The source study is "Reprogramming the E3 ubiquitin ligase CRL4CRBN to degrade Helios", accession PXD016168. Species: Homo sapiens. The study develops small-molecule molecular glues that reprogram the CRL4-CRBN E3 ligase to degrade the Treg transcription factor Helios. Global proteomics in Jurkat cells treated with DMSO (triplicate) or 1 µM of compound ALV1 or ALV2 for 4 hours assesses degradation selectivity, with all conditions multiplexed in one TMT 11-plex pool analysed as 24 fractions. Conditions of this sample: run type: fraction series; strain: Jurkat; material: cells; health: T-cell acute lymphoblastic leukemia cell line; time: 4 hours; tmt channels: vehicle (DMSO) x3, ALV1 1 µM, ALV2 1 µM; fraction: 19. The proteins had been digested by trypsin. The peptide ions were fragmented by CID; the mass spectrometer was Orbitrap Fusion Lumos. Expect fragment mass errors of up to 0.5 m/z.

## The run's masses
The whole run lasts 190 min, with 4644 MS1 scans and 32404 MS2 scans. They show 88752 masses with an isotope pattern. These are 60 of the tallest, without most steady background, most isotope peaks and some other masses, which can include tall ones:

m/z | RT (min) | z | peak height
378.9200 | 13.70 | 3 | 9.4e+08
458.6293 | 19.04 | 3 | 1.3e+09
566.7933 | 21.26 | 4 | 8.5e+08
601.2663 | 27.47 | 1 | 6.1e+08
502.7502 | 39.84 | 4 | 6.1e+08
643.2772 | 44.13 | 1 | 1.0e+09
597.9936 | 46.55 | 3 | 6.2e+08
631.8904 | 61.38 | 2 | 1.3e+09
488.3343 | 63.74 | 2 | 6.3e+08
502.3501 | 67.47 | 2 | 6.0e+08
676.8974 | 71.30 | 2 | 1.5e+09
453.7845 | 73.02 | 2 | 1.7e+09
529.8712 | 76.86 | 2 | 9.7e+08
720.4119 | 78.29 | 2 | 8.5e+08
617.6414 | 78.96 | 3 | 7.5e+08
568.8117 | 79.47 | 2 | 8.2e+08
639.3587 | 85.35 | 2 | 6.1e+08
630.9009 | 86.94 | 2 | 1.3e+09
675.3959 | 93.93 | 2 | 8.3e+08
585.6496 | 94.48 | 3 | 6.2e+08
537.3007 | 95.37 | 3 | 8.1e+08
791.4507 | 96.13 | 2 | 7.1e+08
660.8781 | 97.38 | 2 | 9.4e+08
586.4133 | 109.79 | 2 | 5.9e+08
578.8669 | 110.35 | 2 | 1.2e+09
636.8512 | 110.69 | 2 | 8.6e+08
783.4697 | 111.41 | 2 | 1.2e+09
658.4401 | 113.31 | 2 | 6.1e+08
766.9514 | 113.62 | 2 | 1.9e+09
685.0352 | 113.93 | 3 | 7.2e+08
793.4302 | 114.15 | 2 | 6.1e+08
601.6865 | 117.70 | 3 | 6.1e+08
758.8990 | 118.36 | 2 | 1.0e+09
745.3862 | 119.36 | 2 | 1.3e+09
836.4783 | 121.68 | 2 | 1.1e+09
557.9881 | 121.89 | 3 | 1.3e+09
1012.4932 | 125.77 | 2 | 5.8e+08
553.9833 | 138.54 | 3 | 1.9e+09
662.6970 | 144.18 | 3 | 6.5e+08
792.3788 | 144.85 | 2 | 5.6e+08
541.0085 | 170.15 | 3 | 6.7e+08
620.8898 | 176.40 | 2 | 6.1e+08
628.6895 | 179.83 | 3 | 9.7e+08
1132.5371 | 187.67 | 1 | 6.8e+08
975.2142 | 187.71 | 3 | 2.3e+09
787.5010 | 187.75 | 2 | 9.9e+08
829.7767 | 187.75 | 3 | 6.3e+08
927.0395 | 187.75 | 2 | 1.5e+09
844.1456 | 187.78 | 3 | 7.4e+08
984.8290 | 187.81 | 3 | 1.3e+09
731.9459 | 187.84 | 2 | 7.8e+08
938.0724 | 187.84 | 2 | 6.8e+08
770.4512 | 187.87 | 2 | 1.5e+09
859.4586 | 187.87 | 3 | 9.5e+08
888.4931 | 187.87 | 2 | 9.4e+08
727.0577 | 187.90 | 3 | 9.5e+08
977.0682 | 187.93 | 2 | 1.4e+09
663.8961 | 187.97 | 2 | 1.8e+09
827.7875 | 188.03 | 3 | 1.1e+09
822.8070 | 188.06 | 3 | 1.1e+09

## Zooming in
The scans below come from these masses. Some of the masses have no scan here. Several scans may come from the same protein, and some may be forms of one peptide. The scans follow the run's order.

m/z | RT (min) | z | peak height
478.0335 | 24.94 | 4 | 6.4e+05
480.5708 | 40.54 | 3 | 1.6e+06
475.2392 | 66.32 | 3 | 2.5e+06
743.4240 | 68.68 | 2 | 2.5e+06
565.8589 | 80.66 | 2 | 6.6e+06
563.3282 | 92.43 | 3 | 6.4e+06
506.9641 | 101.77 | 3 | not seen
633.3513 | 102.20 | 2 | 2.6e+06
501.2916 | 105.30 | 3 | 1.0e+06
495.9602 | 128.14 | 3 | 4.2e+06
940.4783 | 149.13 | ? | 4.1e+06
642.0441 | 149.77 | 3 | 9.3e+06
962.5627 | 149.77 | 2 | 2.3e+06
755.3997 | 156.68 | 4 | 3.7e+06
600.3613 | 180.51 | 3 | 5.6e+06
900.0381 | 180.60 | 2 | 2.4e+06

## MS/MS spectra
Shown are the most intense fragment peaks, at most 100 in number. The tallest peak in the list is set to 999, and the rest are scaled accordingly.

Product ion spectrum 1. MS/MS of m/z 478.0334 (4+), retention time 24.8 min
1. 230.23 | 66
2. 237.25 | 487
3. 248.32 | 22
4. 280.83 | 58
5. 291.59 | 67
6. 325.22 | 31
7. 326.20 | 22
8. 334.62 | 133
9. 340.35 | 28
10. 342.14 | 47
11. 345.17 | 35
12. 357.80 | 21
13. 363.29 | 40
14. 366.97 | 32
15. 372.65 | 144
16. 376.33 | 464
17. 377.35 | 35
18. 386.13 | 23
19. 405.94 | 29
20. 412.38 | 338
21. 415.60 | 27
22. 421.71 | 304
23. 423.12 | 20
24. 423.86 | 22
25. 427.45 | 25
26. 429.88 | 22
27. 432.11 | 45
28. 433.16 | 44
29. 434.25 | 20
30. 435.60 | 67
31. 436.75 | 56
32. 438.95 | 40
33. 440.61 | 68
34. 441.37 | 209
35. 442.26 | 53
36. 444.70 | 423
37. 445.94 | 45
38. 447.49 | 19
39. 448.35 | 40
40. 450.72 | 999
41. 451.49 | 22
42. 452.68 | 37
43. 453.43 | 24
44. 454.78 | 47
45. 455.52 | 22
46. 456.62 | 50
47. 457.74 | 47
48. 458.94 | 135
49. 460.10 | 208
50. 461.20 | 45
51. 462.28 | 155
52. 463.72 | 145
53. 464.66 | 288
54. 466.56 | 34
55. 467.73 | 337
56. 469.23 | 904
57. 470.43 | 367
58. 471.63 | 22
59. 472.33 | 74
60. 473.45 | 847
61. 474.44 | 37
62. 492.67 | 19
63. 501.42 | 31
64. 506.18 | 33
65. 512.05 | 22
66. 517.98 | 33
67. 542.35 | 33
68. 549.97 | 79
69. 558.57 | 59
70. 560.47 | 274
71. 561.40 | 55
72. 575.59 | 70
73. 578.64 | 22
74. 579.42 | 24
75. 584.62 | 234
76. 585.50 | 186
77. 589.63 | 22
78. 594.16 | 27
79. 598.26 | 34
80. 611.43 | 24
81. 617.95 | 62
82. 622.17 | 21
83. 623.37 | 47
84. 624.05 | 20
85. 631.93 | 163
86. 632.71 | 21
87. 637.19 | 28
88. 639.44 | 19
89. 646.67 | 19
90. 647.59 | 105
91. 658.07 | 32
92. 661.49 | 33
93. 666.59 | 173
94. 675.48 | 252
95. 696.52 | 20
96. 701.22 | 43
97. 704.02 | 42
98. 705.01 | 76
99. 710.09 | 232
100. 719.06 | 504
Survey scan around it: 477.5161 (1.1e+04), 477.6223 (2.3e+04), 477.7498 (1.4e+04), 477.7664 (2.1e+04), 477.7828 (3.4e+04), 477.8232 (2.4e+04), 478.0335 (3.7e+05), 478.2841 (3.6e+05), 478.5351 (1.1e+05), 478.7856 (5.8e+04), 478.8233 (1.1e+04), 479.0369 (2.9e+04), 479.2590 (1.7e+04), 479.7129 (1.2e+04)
ID: (+229.16)-RK(+229.16)EENFSSPK(+229.16)
Posterior probability: 0.99
What each peak is: 237.25 (y2(2+)) | 372.65 (b2(2+) or b5(3+)) | 376.33 (y1) | 377.35 (y1 isotope) | 421.71 (b6(3+)) | 450.72 (b7(3+)) | 473.45 (y2) | 474.44 (y2 isotope) | 560.47 (y3) | 561.40 (y3 isotope) | 631.93 (b6(2+)) | 647.59 (y4) | 666.59 (b7-H2O(2+)) | 675.48 (b7(2+)) | 710.09 (b8-H2O(2+)) | 719.06 (b8(2+))

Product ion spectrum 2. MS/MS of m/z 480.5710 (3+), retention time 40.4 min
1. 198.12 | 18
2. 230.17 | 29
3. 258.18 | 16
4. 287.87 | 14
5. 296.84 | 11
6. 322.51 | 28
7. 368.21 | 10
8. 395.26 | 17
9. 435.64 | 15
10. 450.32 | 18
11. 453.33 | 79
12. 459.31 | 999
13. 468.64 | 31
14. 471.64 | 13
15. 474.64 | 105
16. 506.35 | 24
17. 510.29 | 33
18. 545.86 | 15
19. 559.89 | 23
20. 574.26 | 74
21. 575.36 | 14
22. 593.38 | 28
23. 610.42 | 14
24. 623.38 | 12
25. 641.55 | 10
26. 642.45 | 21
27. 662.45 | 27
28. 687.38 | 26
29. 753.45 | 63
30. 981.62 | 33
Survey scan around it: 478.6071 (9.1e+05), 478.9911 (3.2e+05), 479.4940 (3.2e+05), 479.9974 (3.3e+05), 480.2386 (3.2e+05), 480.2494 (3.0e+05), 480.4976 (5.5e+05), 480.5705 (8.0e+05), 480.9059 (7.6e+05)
ID: (+229.16)-LYSC(+57.02)LDHM(+15.99)R
Posterior probability: 0.99
What each peak is: 459.31 (y3) | 474.64 (prec-H2O(3+)) | 506.35 (b2) | 559.89 (b7(2+)) | 574.26 (y4) | 593.38 (b3) | 687.38 (y5) | 753.45 (b4) | 981.62 (b6)

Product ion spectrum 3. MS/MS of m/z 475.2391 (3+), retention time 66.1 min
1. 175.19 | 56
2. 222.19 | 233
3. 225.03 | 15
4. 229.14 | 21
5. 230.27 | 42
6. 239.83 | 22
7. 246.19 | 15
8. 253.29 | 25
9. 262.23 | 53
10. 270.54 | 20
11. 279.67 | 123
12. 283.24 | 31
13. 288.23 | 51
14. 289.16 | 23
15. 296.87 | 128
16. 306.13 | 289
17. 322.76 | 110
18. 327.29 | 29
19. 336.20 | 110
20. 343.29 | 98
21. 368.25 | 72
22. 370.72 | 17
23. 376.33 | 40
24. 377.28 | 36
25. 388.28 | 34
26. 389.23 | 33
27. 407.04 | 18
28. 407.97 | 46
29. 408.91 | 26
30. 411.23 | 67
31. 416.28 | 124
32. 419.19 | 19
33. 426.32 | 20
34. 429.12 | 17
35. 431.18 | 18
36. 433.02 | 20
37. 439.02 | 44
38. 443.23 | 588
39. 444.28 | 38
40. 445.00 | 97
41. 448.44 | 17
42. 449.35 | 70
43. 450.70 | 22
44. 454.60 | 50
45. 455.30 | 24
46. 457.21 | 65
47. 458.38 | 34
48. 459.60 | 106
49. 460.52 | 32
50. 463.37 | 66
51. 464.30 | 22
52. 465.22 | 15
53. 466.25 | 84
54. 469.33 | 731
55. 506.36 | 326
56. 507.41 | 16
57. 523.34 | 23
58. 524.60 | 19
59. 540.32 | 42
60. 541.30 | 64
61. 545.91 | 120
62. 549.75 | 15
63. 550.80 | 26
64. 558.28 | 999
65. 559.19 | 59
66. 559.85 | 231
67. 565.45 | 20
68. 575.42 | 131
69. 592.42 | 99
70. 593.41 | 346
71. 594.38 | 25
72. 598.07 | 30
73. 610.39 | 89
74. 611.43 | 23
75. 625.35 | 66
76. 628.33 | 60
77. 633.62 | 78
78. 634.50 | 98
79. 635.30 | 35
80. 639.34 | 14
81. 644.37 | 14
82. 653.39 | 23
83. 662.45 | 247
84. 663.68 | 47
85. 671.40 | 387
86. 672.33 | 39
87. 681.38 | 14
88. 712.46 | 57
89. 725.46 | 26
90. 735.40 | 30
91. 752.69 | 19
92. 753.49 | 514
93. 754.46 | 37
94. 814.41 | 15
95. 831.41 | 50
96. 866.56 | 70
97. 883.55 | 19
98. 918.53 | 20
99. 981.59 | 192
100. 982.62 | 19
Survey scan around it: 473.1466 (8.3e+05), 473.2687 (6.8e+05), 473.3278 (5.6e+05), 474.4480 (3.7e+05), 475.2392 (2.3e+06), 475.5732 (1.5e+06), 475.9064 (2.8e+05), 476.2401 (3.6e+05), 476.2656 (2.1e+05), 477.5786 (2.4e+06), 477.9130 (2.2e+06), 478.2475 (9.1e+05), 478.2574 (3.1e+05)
Compared with scan 2, this peptide measures about 16.00 Da lighter. Shared peaks include scan 2's b2, b3, b4, b6 and b7(2+). Moved by the same mass: scan 2's y3 to 443.23, y4 to 558.28, y5 to 671.40.
ID: (+229.16)-LYSC(+57.02)LDHMR
Posterior probability: 0.99
What each peak is: 175.19 (y1) | 222.19 (y3(2+)) | 279.67 (y4(2+)) | 288.23 (y2-H2O) | 306.13 (y2) | 336.20 (y5(2+)) | 343.29 (b1) | 416.28 (y6(2+)) | 443.23 (y3) | 444.28 (y3 isotope) | 459.60 (y7(2+)) | 469.33 (prec-H2O(3+)) | 506.36 (b2) | 507.41 (b2 isotope) | 558.28 (y4) | 559.19 (y4 isotope) | 559.85 (b7(2+)) | 575.42 (b3-H2O) | 593.41 (b3) | 594.38 (b3 isotope) | 625.35 (b8(2+)) | 671.40 (y5) | 672.33 (y5 isotope) | 735.40 (b4-H2O) | 753.49 (b4) | 754.46 (b4 isotope) | 831.41 (y6) | 866.56 (b5) | 981.59 (b6) | 982.62 (b6 isotope)

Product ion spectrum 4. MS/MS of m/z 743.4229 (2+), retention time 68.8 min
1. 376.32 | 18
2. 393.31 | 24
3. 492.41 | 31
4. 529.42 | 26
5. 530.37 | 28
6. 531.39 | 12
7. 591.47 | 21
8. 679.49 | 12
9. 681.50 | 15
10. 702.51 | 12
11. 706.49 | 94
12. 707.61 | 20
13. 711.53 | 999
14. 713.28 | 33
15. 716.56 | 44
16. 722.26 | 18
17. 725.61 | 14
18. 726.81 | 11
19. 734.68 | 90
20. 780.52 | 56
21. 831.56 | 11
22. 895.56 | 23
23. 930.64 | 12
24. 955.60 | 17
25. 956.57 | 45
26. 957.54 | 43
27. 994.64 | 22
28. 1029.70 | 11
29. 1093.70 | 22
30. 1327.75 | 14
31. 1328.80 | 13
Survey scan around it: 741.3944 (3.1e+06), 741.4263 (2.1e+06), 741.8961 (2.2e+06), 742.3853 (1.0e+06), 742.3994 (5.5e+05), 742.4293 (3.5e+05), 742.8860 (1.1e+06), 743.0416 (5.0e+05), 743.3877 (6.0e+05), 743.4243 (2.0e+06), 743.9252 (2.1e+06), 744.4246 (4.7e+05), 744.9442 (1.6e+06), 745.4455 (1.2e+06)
ID: (+229.16)-YVVDTGM(+15.99)VK(+229.16)
Posterior probability: 0.99
What each peak is: 376.32 (y1) | 393.31 (b1) | 492.41 (b2) | 591.47 (b3) | 706.49 (b4) | 707.61 (b4 isotope) | 734.68 (prec-H2O(2+)) | 780.52 (y5) | 895.56 (y6) | 994.64 (y7) | 1093.70 (y8)

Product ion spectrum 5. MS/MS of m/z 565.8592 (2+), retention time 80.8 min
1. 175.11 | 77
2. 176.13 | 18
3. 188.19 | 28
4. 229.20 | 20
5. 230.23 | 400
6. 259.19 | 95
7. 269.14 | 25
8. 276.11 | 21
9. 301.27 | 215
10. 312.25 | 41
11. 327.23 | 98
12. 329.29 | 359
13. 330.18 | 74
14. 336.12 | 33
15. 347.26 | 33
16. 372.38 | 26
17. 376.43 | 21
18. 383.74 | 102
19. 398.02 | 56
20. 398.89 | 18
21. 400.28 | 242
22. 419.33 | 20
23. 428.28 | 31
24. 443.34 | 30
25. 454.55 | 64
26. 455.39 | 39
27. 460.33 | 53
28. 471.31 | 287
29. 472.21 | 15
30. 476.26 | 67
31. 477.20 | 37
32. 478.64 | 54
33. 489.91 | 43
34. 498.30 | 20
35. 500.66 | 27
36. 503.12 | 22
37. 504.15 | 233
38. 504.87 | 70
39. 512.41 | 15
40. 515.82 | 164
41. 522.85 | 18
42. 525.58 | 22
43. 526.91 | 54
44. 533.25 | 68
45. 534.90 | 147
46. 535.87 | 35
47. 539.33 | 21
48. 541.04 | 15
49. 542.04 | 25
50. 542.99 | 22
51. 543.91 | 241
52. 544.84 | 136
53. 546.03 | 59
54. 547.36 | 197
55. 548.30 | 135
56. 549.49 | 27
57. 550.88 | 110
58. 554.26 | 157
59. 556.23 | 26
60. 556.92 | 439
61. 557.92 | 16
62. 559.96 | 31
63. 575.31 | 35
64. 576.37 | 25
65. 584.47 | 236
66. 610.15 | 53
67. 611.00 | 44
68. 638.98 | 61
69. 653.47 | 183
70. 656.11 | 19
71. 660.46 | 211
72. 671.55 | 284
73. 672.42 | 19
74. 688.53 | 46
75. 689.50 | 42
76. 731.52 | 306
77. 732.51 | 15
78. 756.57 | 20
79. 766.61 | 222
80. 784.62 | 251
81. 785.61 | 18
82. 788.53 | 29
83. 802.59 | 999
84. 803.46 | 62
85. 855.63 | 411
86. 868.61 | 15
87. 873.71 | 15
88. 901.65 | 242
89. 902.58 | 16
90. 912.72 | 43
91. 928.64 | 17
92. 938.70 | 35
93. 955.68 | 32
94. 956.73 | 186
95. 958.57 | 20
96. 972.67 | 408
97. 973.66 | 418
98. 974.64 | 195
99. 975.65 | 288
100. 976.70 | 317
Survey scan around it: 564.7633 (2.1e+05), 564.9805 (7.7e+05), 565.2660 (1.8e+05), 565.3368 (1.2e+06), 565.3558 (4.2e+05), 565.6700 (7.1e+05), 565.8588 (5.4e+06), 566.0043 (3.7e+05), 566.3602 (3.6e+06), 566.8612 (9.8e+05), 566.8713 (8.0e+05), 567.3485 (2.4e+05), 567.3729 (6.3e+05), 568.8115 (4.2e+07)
ID: (+229.16)-VAAISLATR
Posterior probability: 0.99
What each peak is: 175.11 (y1) | 259.19 (y2-NH3) | 301.27 (a1) | 329.29 (b1) | 347.26 (y3) | 372.38 (a2) | 400.28 (b2) | 460.33 (y4) | 471.31 (b3) | 472.21 (b3 isotope) | 547.36 (y5) | 556.92 (prec-H2O(2+)) | 584.47 (b4) | 653.47 (b5-H2O) | 660.46 (y6) | 671.55 (b5) | 672.42 (b5 isotope) | 731.52 (y7) | 732.51 (y7 isotope) | 766.61 (b6-H2O) | 784.62 (b6) | 802.59 (y8) | 803.46 (y8 isotope) | 855.63 (b7) | 938.70 (b8-H2O) | 956.73 (b8)

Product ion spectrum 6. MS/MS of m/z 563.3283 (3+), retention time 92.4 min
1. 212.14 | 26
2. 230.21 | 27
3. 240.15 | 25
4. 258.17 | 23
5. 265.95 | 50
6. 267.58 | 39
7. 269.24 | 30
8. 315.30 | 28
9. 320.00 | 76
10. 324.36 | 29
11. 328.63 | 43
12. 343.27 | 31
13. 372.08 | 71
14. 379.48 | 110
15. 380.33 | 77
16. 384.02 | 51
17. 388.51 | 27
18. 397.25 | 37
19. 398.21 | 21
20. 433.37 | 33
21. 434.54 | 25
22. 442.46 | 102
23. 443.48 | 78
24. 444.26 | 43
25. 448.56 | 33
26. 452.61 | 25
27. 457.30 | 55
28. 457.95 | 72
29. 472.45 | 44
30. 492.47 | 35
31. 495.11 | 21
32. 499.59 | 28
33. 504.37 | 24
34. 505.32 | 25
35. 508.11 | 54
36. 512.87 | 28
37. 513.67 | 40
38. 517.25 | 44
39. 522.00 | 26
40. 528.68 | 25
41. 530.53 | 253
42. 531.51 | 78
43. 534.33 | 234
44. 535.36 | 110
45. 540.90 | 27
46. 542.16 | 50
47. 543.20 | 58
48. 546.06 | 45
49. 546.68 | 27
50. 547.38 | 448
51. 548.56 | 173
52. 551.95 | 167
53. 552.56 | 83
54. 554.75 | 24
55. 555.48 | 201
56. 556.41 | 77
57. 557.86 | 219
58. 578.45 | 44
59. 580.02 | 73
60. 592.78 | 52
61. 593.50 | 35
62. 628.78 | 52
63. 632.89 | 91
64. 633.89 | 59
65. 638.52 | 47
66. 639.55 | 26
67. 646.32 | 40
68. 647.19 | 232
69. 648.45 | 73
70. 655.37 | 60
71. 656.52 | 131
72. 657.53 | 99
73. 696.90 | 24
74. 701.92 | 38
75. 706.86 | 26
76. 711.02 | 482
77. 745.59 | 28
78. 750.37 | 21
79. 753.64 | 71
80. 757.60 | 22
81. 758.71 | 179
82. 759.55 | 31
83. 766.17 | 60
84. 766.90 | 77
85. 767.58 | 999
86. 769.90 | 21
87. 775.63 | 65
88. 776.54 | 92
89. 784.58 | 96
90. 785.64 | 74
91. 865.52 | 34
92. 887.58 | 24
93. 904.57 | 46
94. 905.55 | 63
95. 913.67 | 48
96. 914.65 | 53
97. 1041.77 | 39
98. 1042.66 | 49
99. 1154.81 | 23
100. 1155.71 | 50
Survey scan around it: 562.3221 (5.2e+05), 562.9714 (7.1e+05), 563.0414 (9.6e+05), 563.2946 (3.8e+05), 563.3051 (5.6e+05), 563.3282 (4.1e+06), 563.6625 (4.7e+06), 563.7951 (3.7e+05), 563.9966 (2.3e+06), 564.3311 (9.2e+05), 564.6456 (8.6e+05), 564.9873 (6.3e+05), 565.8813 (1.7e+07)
ID: (+229.16)-LVLTQEQLHQLH
Posterior probability: 0.99
What each peak is: 269.24 (y2) | 315.30 (a1) | 343.27 (b1) | 397.25 (y3) | 442.46 (b2) | 534.33 (y4) | 535.36 (y4 isotope) | 555.48 (b3) | 556.41 (b3 isotope) | 638.52 (b4-H2O) | 656.52 (b4) | 784.58 (b5) | 904.57 (y7) | 913.67 (b6) | 1154.81 (b8)

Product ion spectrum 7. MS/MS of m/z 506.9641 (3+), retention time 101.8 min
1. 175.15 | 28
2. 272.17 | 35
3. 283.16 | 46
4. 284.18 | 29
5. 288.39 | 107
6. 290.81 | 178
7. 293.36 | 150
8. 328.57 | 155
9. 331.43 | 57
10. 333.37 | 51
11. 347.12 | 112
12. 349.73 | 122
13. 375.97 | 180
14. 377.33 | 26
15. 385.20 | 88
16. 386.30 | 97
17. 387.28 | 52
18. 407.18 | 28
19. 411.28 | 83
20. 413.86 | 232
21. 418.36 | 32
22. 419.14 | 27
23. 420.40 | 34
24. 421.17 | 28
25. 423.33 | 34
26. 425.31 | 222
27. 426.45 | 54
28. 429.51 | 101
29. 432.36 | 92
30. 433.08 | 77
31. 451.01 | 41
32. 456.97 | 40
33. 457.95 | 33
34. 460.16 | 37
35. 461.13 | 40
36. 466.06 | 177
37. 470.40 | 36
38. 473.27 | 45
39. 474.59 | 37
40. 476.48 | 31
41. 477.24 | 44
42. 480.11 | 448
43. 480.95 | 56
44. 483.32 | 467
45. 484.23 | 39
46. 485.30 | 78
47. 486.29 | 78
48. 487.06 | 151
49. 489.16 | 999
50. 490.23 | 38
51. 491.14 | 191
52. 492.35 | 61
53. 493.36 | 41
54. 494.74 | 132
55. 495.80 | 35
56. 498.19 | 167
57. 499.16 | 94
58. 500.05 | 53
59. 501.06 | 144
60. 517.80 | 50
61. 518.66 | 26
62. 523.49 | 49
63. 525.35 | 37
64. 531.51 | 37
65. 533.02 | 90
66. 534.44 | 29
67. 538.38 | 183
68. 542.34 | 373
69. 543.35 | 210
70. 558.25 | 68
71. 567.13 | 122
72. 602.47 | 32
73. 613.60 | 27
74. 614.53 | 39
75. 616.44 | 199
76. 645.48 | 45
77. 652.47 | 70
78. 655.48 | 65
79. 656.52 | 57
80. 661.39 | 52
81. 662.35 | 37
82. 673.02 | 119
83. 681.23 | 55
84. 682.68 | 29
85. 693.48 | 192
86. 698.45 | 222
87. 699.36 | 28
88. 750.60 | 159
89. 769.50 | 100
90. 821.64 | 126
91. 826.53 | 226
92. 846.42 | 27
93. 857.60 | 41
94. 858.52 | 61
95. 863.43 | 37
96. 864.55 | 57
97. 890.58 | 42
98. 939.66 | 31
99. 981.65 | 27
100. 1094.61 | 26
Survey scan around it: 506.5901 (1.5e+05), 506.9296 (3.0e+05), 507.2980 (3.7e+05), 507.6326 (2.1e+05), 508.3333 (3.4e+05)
ID: (+229.16)-PVGPLGAC(+57.02)IHLR
Posterior probability: 0.99
What each peak is: 175.15 (y1) | 288.39 (y2) | 349.73 (y5(2+)) | 375.97 (b6(2+)) | 385.20 (y6(2+)) | 411.28 (b7(2+)) | 413.86 (y7(2+)) | 425.31 (y3) | 470.40 (y8(2+)) | 483.32 (b3) | 484.23 (b3 isotope) | 501.06 (prec-H2O(3+)) | 538.38 (y4) | 616.44 (b10(2+)) | 673.02 (b11(2+)) | 693.48 (b5) | 698.45 (y5) | 699.36 (y5 isotope) | 750.60 (b6) | 769.50 (y6) | 821.64 (b7) | 826.53 (y7) | 939.66 (y8) | 981.65 (b8) | 1094.61 (b9)

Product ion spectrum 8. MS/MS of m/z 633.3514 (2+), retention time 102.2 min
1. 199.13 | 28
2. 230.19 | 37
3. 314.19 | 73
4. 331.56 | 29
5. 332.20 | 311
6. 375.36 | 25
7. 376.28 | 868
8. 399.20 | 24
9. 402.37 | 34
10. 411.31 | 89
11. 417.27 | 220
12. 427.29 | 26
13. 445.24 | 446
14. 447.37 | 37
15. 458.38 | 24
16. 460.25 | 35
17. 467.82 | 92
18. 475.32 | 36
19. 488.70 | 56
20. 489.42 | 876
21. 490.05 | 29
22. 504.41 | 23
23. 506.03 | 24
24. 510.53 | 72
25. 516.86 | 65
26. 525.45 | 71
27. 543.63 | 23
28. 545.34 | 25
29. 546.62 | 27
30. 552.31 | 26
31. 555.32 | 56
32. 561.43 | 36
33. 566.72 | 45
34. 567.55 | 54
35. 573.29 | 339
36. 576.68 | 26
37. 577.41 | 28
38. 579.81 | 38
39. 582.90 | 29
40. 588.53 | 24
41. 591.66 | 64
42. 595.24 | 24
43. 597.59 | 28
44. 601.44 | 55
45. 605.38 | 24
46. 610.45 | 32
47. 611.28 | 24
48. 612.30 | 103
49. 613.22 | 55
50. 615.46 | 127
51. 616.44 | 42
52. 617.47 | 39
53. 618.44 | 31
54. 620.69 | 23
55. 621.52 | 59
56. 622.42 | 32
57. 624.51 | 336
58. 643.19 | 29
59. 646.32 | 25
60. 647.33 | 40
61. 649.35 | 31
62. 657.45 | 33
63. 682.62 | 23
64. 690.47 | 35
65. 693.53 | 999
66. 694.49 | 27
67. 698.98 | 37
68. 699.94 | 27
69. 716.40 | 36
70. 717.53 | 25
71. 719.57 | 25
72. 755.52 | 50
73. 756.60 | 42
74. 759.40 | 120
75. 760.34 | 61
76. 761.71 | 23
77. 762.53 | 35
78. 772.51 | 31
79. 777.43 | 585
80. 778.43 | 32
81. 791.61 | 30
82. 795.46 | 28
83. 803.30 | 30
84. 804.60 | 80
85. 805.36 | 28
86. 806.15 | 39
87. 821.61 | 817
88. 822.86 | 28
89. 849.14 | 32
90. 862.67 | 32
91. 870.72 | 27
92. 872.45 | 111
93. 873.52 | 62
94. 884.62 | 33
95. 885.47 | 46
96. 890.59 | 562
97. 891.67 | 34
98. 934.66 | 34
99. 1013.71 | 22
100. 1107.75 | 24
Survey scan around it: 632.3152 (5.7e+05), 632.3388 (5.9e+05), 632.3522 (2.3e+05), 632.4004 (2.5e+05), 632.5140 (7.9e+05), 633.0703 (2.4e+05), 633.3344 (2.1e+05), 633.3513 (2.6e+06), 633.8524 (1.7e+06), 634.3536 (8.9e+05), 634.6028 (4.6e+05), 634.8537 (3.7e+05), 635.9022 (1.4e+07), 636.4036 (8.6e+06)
ID: DTDIQGFLK(+229.16)
Posterior probability: 0.99
What each peak is: 199.13 (b2-H2O) | 314.19 (b3-H2O) | 332.20 (b3) | 376.28 (y1) | 411.31 (y5(2+)) | 417.27 (a4) | 427.29 (b4-H2O) | 445.24 (b4) | 467.82 (y6(2+)) | 489.42 (y2) | 555.32 (b5-H2O) | 573.29 (b5) | 612.30 (b6-H2O) | 613.22 (b6-H2O isotope) | 624.51 (prec-H2O(2+)) | 693.53 (y4) | 694.49 (y4 isotope) | 759.40 (b7-H2O) | 777.43 (b7) | 778.43 (b7 isotope) | 804.60 (y5-NH3) | 821.61 (y5) | 872.45 (b8-H2O) | 890.59 (b8) | 891.67 (b8 isotope) | 934.66 (y6)

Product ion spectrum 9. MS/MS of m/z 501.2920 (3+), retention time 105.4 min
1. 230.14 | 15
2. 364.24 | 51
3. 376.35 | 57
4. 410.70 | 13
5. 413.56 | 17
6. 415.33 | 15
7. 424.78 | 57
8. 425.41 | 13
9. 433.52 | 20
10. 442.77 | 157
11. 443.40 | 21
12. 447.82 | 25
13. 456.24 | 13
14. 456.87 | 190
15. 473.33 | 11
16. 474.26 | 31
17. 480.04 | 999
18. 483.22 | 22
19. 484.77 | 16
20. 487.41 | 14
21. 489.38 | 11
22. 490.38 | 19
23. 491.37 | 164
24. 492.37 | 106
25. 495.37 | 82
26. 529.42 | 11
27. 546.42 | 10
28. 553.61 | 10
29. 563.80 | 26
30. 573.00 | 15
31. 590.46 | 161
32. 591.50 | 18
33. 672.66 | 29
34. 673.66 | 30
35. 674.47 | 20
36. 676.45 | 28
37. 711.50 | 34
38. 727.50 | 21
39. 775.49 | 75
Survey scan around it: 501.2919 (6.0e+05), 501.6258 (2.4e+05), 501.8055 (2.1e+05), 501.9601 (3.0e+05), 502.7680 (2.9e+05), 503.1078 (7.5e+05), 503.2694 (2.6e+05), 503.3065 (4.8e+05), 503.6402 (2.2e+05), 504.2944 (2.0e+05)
ID: (+229.16)-WLM(+15.99)VHVDK(+229.16)
Posterior probability: 0.99
What each peak is: 364.24 (y4(2+)) | 376.35 (y1) | 447.82 (b5-H2O(2+)) | 456.87 (b5(2+)) | 474.26 (y2-NH3) | 491.37 (y2) | 495.37 (prec-H2O(3+)) | 563.80 (b7(2+)) | 590.46 (y3) | 591.50 (y3 isotope) | 676.45 (b3) | 727.50 (y4) | 775.49 (b4)

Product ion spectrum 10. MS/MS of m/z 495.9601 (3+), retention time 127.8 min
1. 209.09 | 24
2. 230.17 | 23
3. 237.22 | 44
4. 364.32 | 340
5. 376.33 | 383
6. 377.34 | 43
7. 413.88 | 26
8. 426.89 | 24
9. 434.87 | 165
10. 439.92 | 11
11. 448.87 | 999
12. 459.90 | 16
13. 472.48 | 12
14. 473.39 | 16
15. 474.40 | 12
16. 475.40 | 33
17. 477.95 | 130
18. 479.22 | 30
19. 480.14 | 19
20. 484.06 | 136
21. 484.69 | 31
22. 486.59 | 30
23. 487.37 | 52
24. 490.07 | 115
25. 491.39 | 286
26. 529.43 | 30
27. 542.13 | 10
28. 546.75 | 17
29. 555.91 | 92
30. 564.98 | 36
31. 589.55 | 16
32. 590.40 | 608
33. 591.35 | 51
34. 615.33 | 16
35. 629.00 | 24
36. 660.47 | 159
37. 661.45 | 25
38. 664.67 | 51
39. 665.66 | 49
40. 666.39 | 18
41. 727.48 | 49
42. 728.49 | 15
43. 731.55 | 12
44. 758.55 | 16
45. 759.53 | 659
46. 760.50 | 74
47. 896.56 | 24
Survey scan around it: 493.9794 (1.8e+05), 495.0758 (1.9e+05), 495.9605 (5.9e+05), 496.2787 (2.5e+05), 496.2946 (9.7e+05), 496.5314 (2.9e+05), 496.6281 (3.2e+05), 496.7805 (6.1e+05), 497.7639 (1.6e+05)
Against scan 9, the neutral mass is about 16.00 Da lighter. Shared peaks include scan 9's y1, y2, y3, y4 and y4(2+). Moved by the same mass, divided by the ion's charge: that scan's b3 to 660.47, b4 to 759.53, b5(2+) to 448.87, b7(2+) to 555.91.
ID: (+229.16)-WLMVHVDK(+229.16)
Posterior probability: 0.99
What each peak is: 364.32 (y4(2+)) | 376.33 (y1) | 377.34 (y1 isotope) | 413.88 (y5(2+)) | 448.87 (b5(2+)) | 490.07 (prec-H2O(3+)) | 491.39 (y2) | 529.43 (b2) | 555.91 (b7(2+)) | 590.40 (y3) | 591.35 (y3 isotope) | 660.47 (b3) | 661.45 (b3 isotope) | 727.48 (y4) | 728.49 (y4 isotope) | 759.53 (b4) | 760.50 (b4 isotope) | 896.56 (b5)

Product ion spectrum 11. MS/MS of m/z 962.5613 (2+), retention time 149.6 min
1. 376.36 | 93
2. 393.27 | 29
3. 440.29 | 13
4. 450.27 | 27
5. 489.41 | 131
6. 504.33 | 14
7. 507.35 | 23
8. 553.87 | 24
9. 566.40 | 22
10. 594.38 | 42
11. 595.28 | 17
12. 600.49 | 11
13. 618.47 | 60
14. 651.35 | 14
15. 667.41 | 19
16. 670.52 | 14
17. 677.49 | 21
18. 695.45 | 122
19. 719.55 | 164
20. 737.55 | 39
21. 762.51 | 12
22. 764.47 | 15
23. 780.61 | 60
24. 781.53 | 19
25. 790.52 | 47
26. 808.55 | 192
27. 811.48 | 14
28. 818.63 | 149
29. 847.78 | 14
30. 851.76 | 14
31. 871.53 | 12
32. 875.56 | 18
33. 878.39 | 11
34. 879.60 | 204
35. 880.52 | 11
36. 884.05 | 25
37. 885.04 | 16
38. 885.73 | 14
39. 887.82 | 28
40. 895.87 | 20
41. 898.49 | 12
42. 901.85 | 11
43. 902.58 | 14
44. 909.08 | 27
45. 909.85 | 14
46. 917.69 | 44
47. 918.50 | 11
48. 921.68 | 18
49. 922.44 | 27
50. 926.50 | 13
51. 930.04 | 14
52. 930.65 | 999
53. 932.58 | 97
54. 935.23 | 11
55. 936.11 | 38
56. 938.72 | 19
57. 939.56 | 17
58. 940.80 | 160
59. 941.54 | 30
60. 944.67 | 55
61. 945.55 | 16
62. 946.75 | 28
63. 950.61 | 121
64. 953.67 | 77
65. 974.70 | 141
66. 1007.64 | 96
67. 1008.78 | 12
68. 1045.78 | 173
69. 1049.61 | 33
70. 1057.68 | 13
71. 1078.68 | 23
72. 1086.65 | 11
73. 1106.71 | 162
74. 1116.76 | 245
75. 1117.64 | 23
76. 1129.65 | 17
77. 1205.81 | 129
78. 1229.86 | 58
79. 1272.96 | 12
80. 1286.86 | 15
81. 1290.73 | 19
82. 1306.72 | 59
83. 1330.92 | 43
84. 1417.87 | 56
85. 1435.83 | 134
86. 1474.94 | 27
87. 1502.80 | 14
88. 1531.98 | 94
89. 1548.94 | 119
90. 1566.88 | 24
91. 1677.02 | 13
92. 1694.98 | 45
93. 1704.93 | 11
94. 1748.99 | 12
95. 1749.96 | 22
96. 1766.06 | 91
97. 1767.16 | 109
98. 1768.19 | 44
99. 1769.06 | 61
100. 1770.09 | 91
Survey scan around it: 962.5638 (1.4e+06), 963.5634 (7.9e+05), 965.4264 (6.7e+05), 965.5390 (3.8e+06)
ID: (+229.16)-YGGSTIAAGVVTEIK(+229.16)
Posterior probability: 0.99
What each peak is: 376.36 (y1) | 393.27 (b1) | 450.27 (b2) | 489.41 (y2 or b3-H2O) | 507.35 (b3) | 566.40 (a4) | 594.38 (b4) | 595.28 (b4 isotope) | 618.47 (y3) | 677.49 (b5-H2O) | 695.45 (b5) | 719.55 (y4) | 780.61 (a6) | 790.52 (b6-H2O) | 808.55 (b6) | 818.63 (y5) | 879.60 (b7) | 880.52 (b7 isotope) | 917.69 (y6) | 918.50 (y6 isotope) | 932.58 (b8-H2O) | 950.61 (b8) | 953.67 (prec-H2O(2+)) | 974.70 (y7) | 1007.64 (b9) | 1008.78 (b9 isotope) | 1045.78 (y8) | 1078.68 (a10) | 1106.71 (b10) | 1116.76 (y9) | 1117.64 (y9 isotope) | 1205.81 (b11) | 1229.86 (y10) | 1306.72 (b12) | 1330.92 (y11) | 1435.83 (b13) | 1474.94 (y13) | 1531.98 (y14) | 1548.94 (b14)

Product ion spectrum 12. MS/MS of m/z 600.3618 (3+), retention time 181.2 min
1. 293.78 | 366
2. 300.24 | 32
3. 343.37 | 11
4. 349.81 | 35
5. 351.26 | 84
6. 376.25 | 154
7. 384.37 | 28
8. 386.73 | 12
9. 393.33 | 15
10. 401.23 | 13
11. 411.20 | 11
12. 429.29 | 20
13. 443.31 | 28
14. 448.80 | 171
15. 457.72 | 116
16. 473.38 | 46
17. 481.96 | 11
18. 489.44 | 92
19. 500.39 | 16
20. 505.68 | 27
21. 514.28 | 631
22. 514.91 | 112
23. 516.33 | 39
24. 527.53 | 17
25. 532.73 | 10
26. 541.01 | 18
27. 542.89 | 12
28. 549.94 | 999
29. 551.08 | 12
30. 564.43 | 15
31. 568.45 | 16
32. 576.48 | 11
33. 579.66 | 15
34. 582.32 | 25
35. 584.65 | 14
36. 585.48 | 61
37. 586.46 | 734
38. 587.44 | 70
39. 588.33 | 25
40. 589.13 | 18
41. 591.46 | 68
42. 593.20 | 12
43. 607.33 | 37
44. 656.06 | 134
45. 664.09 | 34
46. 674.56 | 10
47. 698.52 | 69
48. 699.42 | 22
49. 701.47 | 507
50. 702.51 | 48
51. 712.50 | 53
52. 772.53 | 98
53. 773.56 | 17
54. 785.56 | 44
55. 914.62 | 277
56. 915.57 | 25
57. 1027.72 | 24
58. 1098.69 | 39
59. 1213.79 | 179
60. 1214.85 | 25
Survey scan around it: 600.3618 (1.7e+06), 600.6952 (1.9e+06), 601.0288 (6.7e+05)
ID: (+229.16)-INQLSELADPLK(+229.16)
Posterior probability: 0.99
What each peak is: 293.78 (y3(2+)) | 343.37 (b1) | 351.26 (y4(2+)) | 376.25 (y1) | 429.29 (a2) | 443.31 (y6(2+)) | 448.80 (b6-H2O(2+)) | 457.72 (b6(2+)) | 489.44 (y2) | 514.28 (b7(2+)) | 549.94 (b8(2+)) | 585.48 (b3) | 586.46 (y3) | 587.44 (y3 isotope) | 607.33 (b9(2+)) | 656.06 (b10(2+)) | 698.52 (b4) | 699.42 (b4 isotope) | 701.47 (y4) | 702.51 (y4 isotope) | 712.50 (b11(2+)) | 772.53 (y5) | 773.56 (y5 isotope) | 785.56 (b5) | 914.62 (b6) | 915.57 (b6 isotope) | 1027.72 (b7) | 1098.69 (b8) | 1213.79 (b9)

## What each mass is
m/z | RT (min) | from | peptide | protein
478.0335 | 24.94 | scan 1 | (+229.16)-RK(+229.16)EENFSSPK(+229.16) | SMC6
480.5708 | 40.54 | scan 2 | (+229.16)-LYSC(+57.02)LDHM(+15.99)R | HBS1L
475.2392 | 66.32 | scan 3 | (+229.16)-LYSC(+57.02)LDHMR | HBS1L
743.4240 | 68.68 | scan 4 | (+229.16)-YVVDTGM(+15.99)VK(+229.16) | DHX33
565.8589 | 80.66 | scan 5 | (+229.16)-VAAISLATR | DHX33
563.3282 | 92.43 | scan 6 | (+229.16)-LVLTQEQLHQLH | DCTN1
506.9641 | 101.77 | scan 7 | (+229.16)-PVGPLGAC(+57.02)IHLR | SMC6
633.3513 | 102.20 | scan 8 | DTDIQGFLK(+229.16) | NUP93
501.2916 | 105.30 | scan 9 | (+229.16)-WLM(+15.99)VHVDK(+229.16) | USP47
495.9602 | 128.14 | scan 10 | (+229.16)-WLMVHVDK(+229.16) | USP47
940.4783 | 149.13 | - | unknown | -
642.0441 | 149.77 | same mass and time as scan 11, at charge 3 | (+229.16)-YGGSTIAAGVVTEIK(+229.16) | HBS1L
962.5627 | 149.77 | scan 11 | (+229.16)-YGGSTIAAGVVTEIK(+229.16) | HBS1L
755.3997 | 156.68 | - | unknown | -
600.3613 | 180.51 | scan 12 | (+229.16)-INQLSELADPLK(+229.16) | SMC6
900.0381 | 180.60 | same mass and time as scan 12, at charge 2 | (+229.16)-INQLSELADPLK(+229.16) | SMC6

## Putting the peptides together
- Scans 1, 7 and 12: 3 peptides of Structural maintenance of chromosomes protein 6 (SMC6, Q96SB8). These scans cover residues 4-13, 504-515 and 787-798 of its 1091 residues.
- Scans 2, 3 and 11: 2 peptides of HBS1-like protein (HBS1L, Q9Y450). These scans cover residues 81-89 and 669-683 of its 684 residues.
- Scans 4 and 5: 2 peptides of ATP-dependent RNA helicase DHX33 (DHX33, Q9H6R0). These scans cover residues 130-138 and 368-376 of its 707 residues.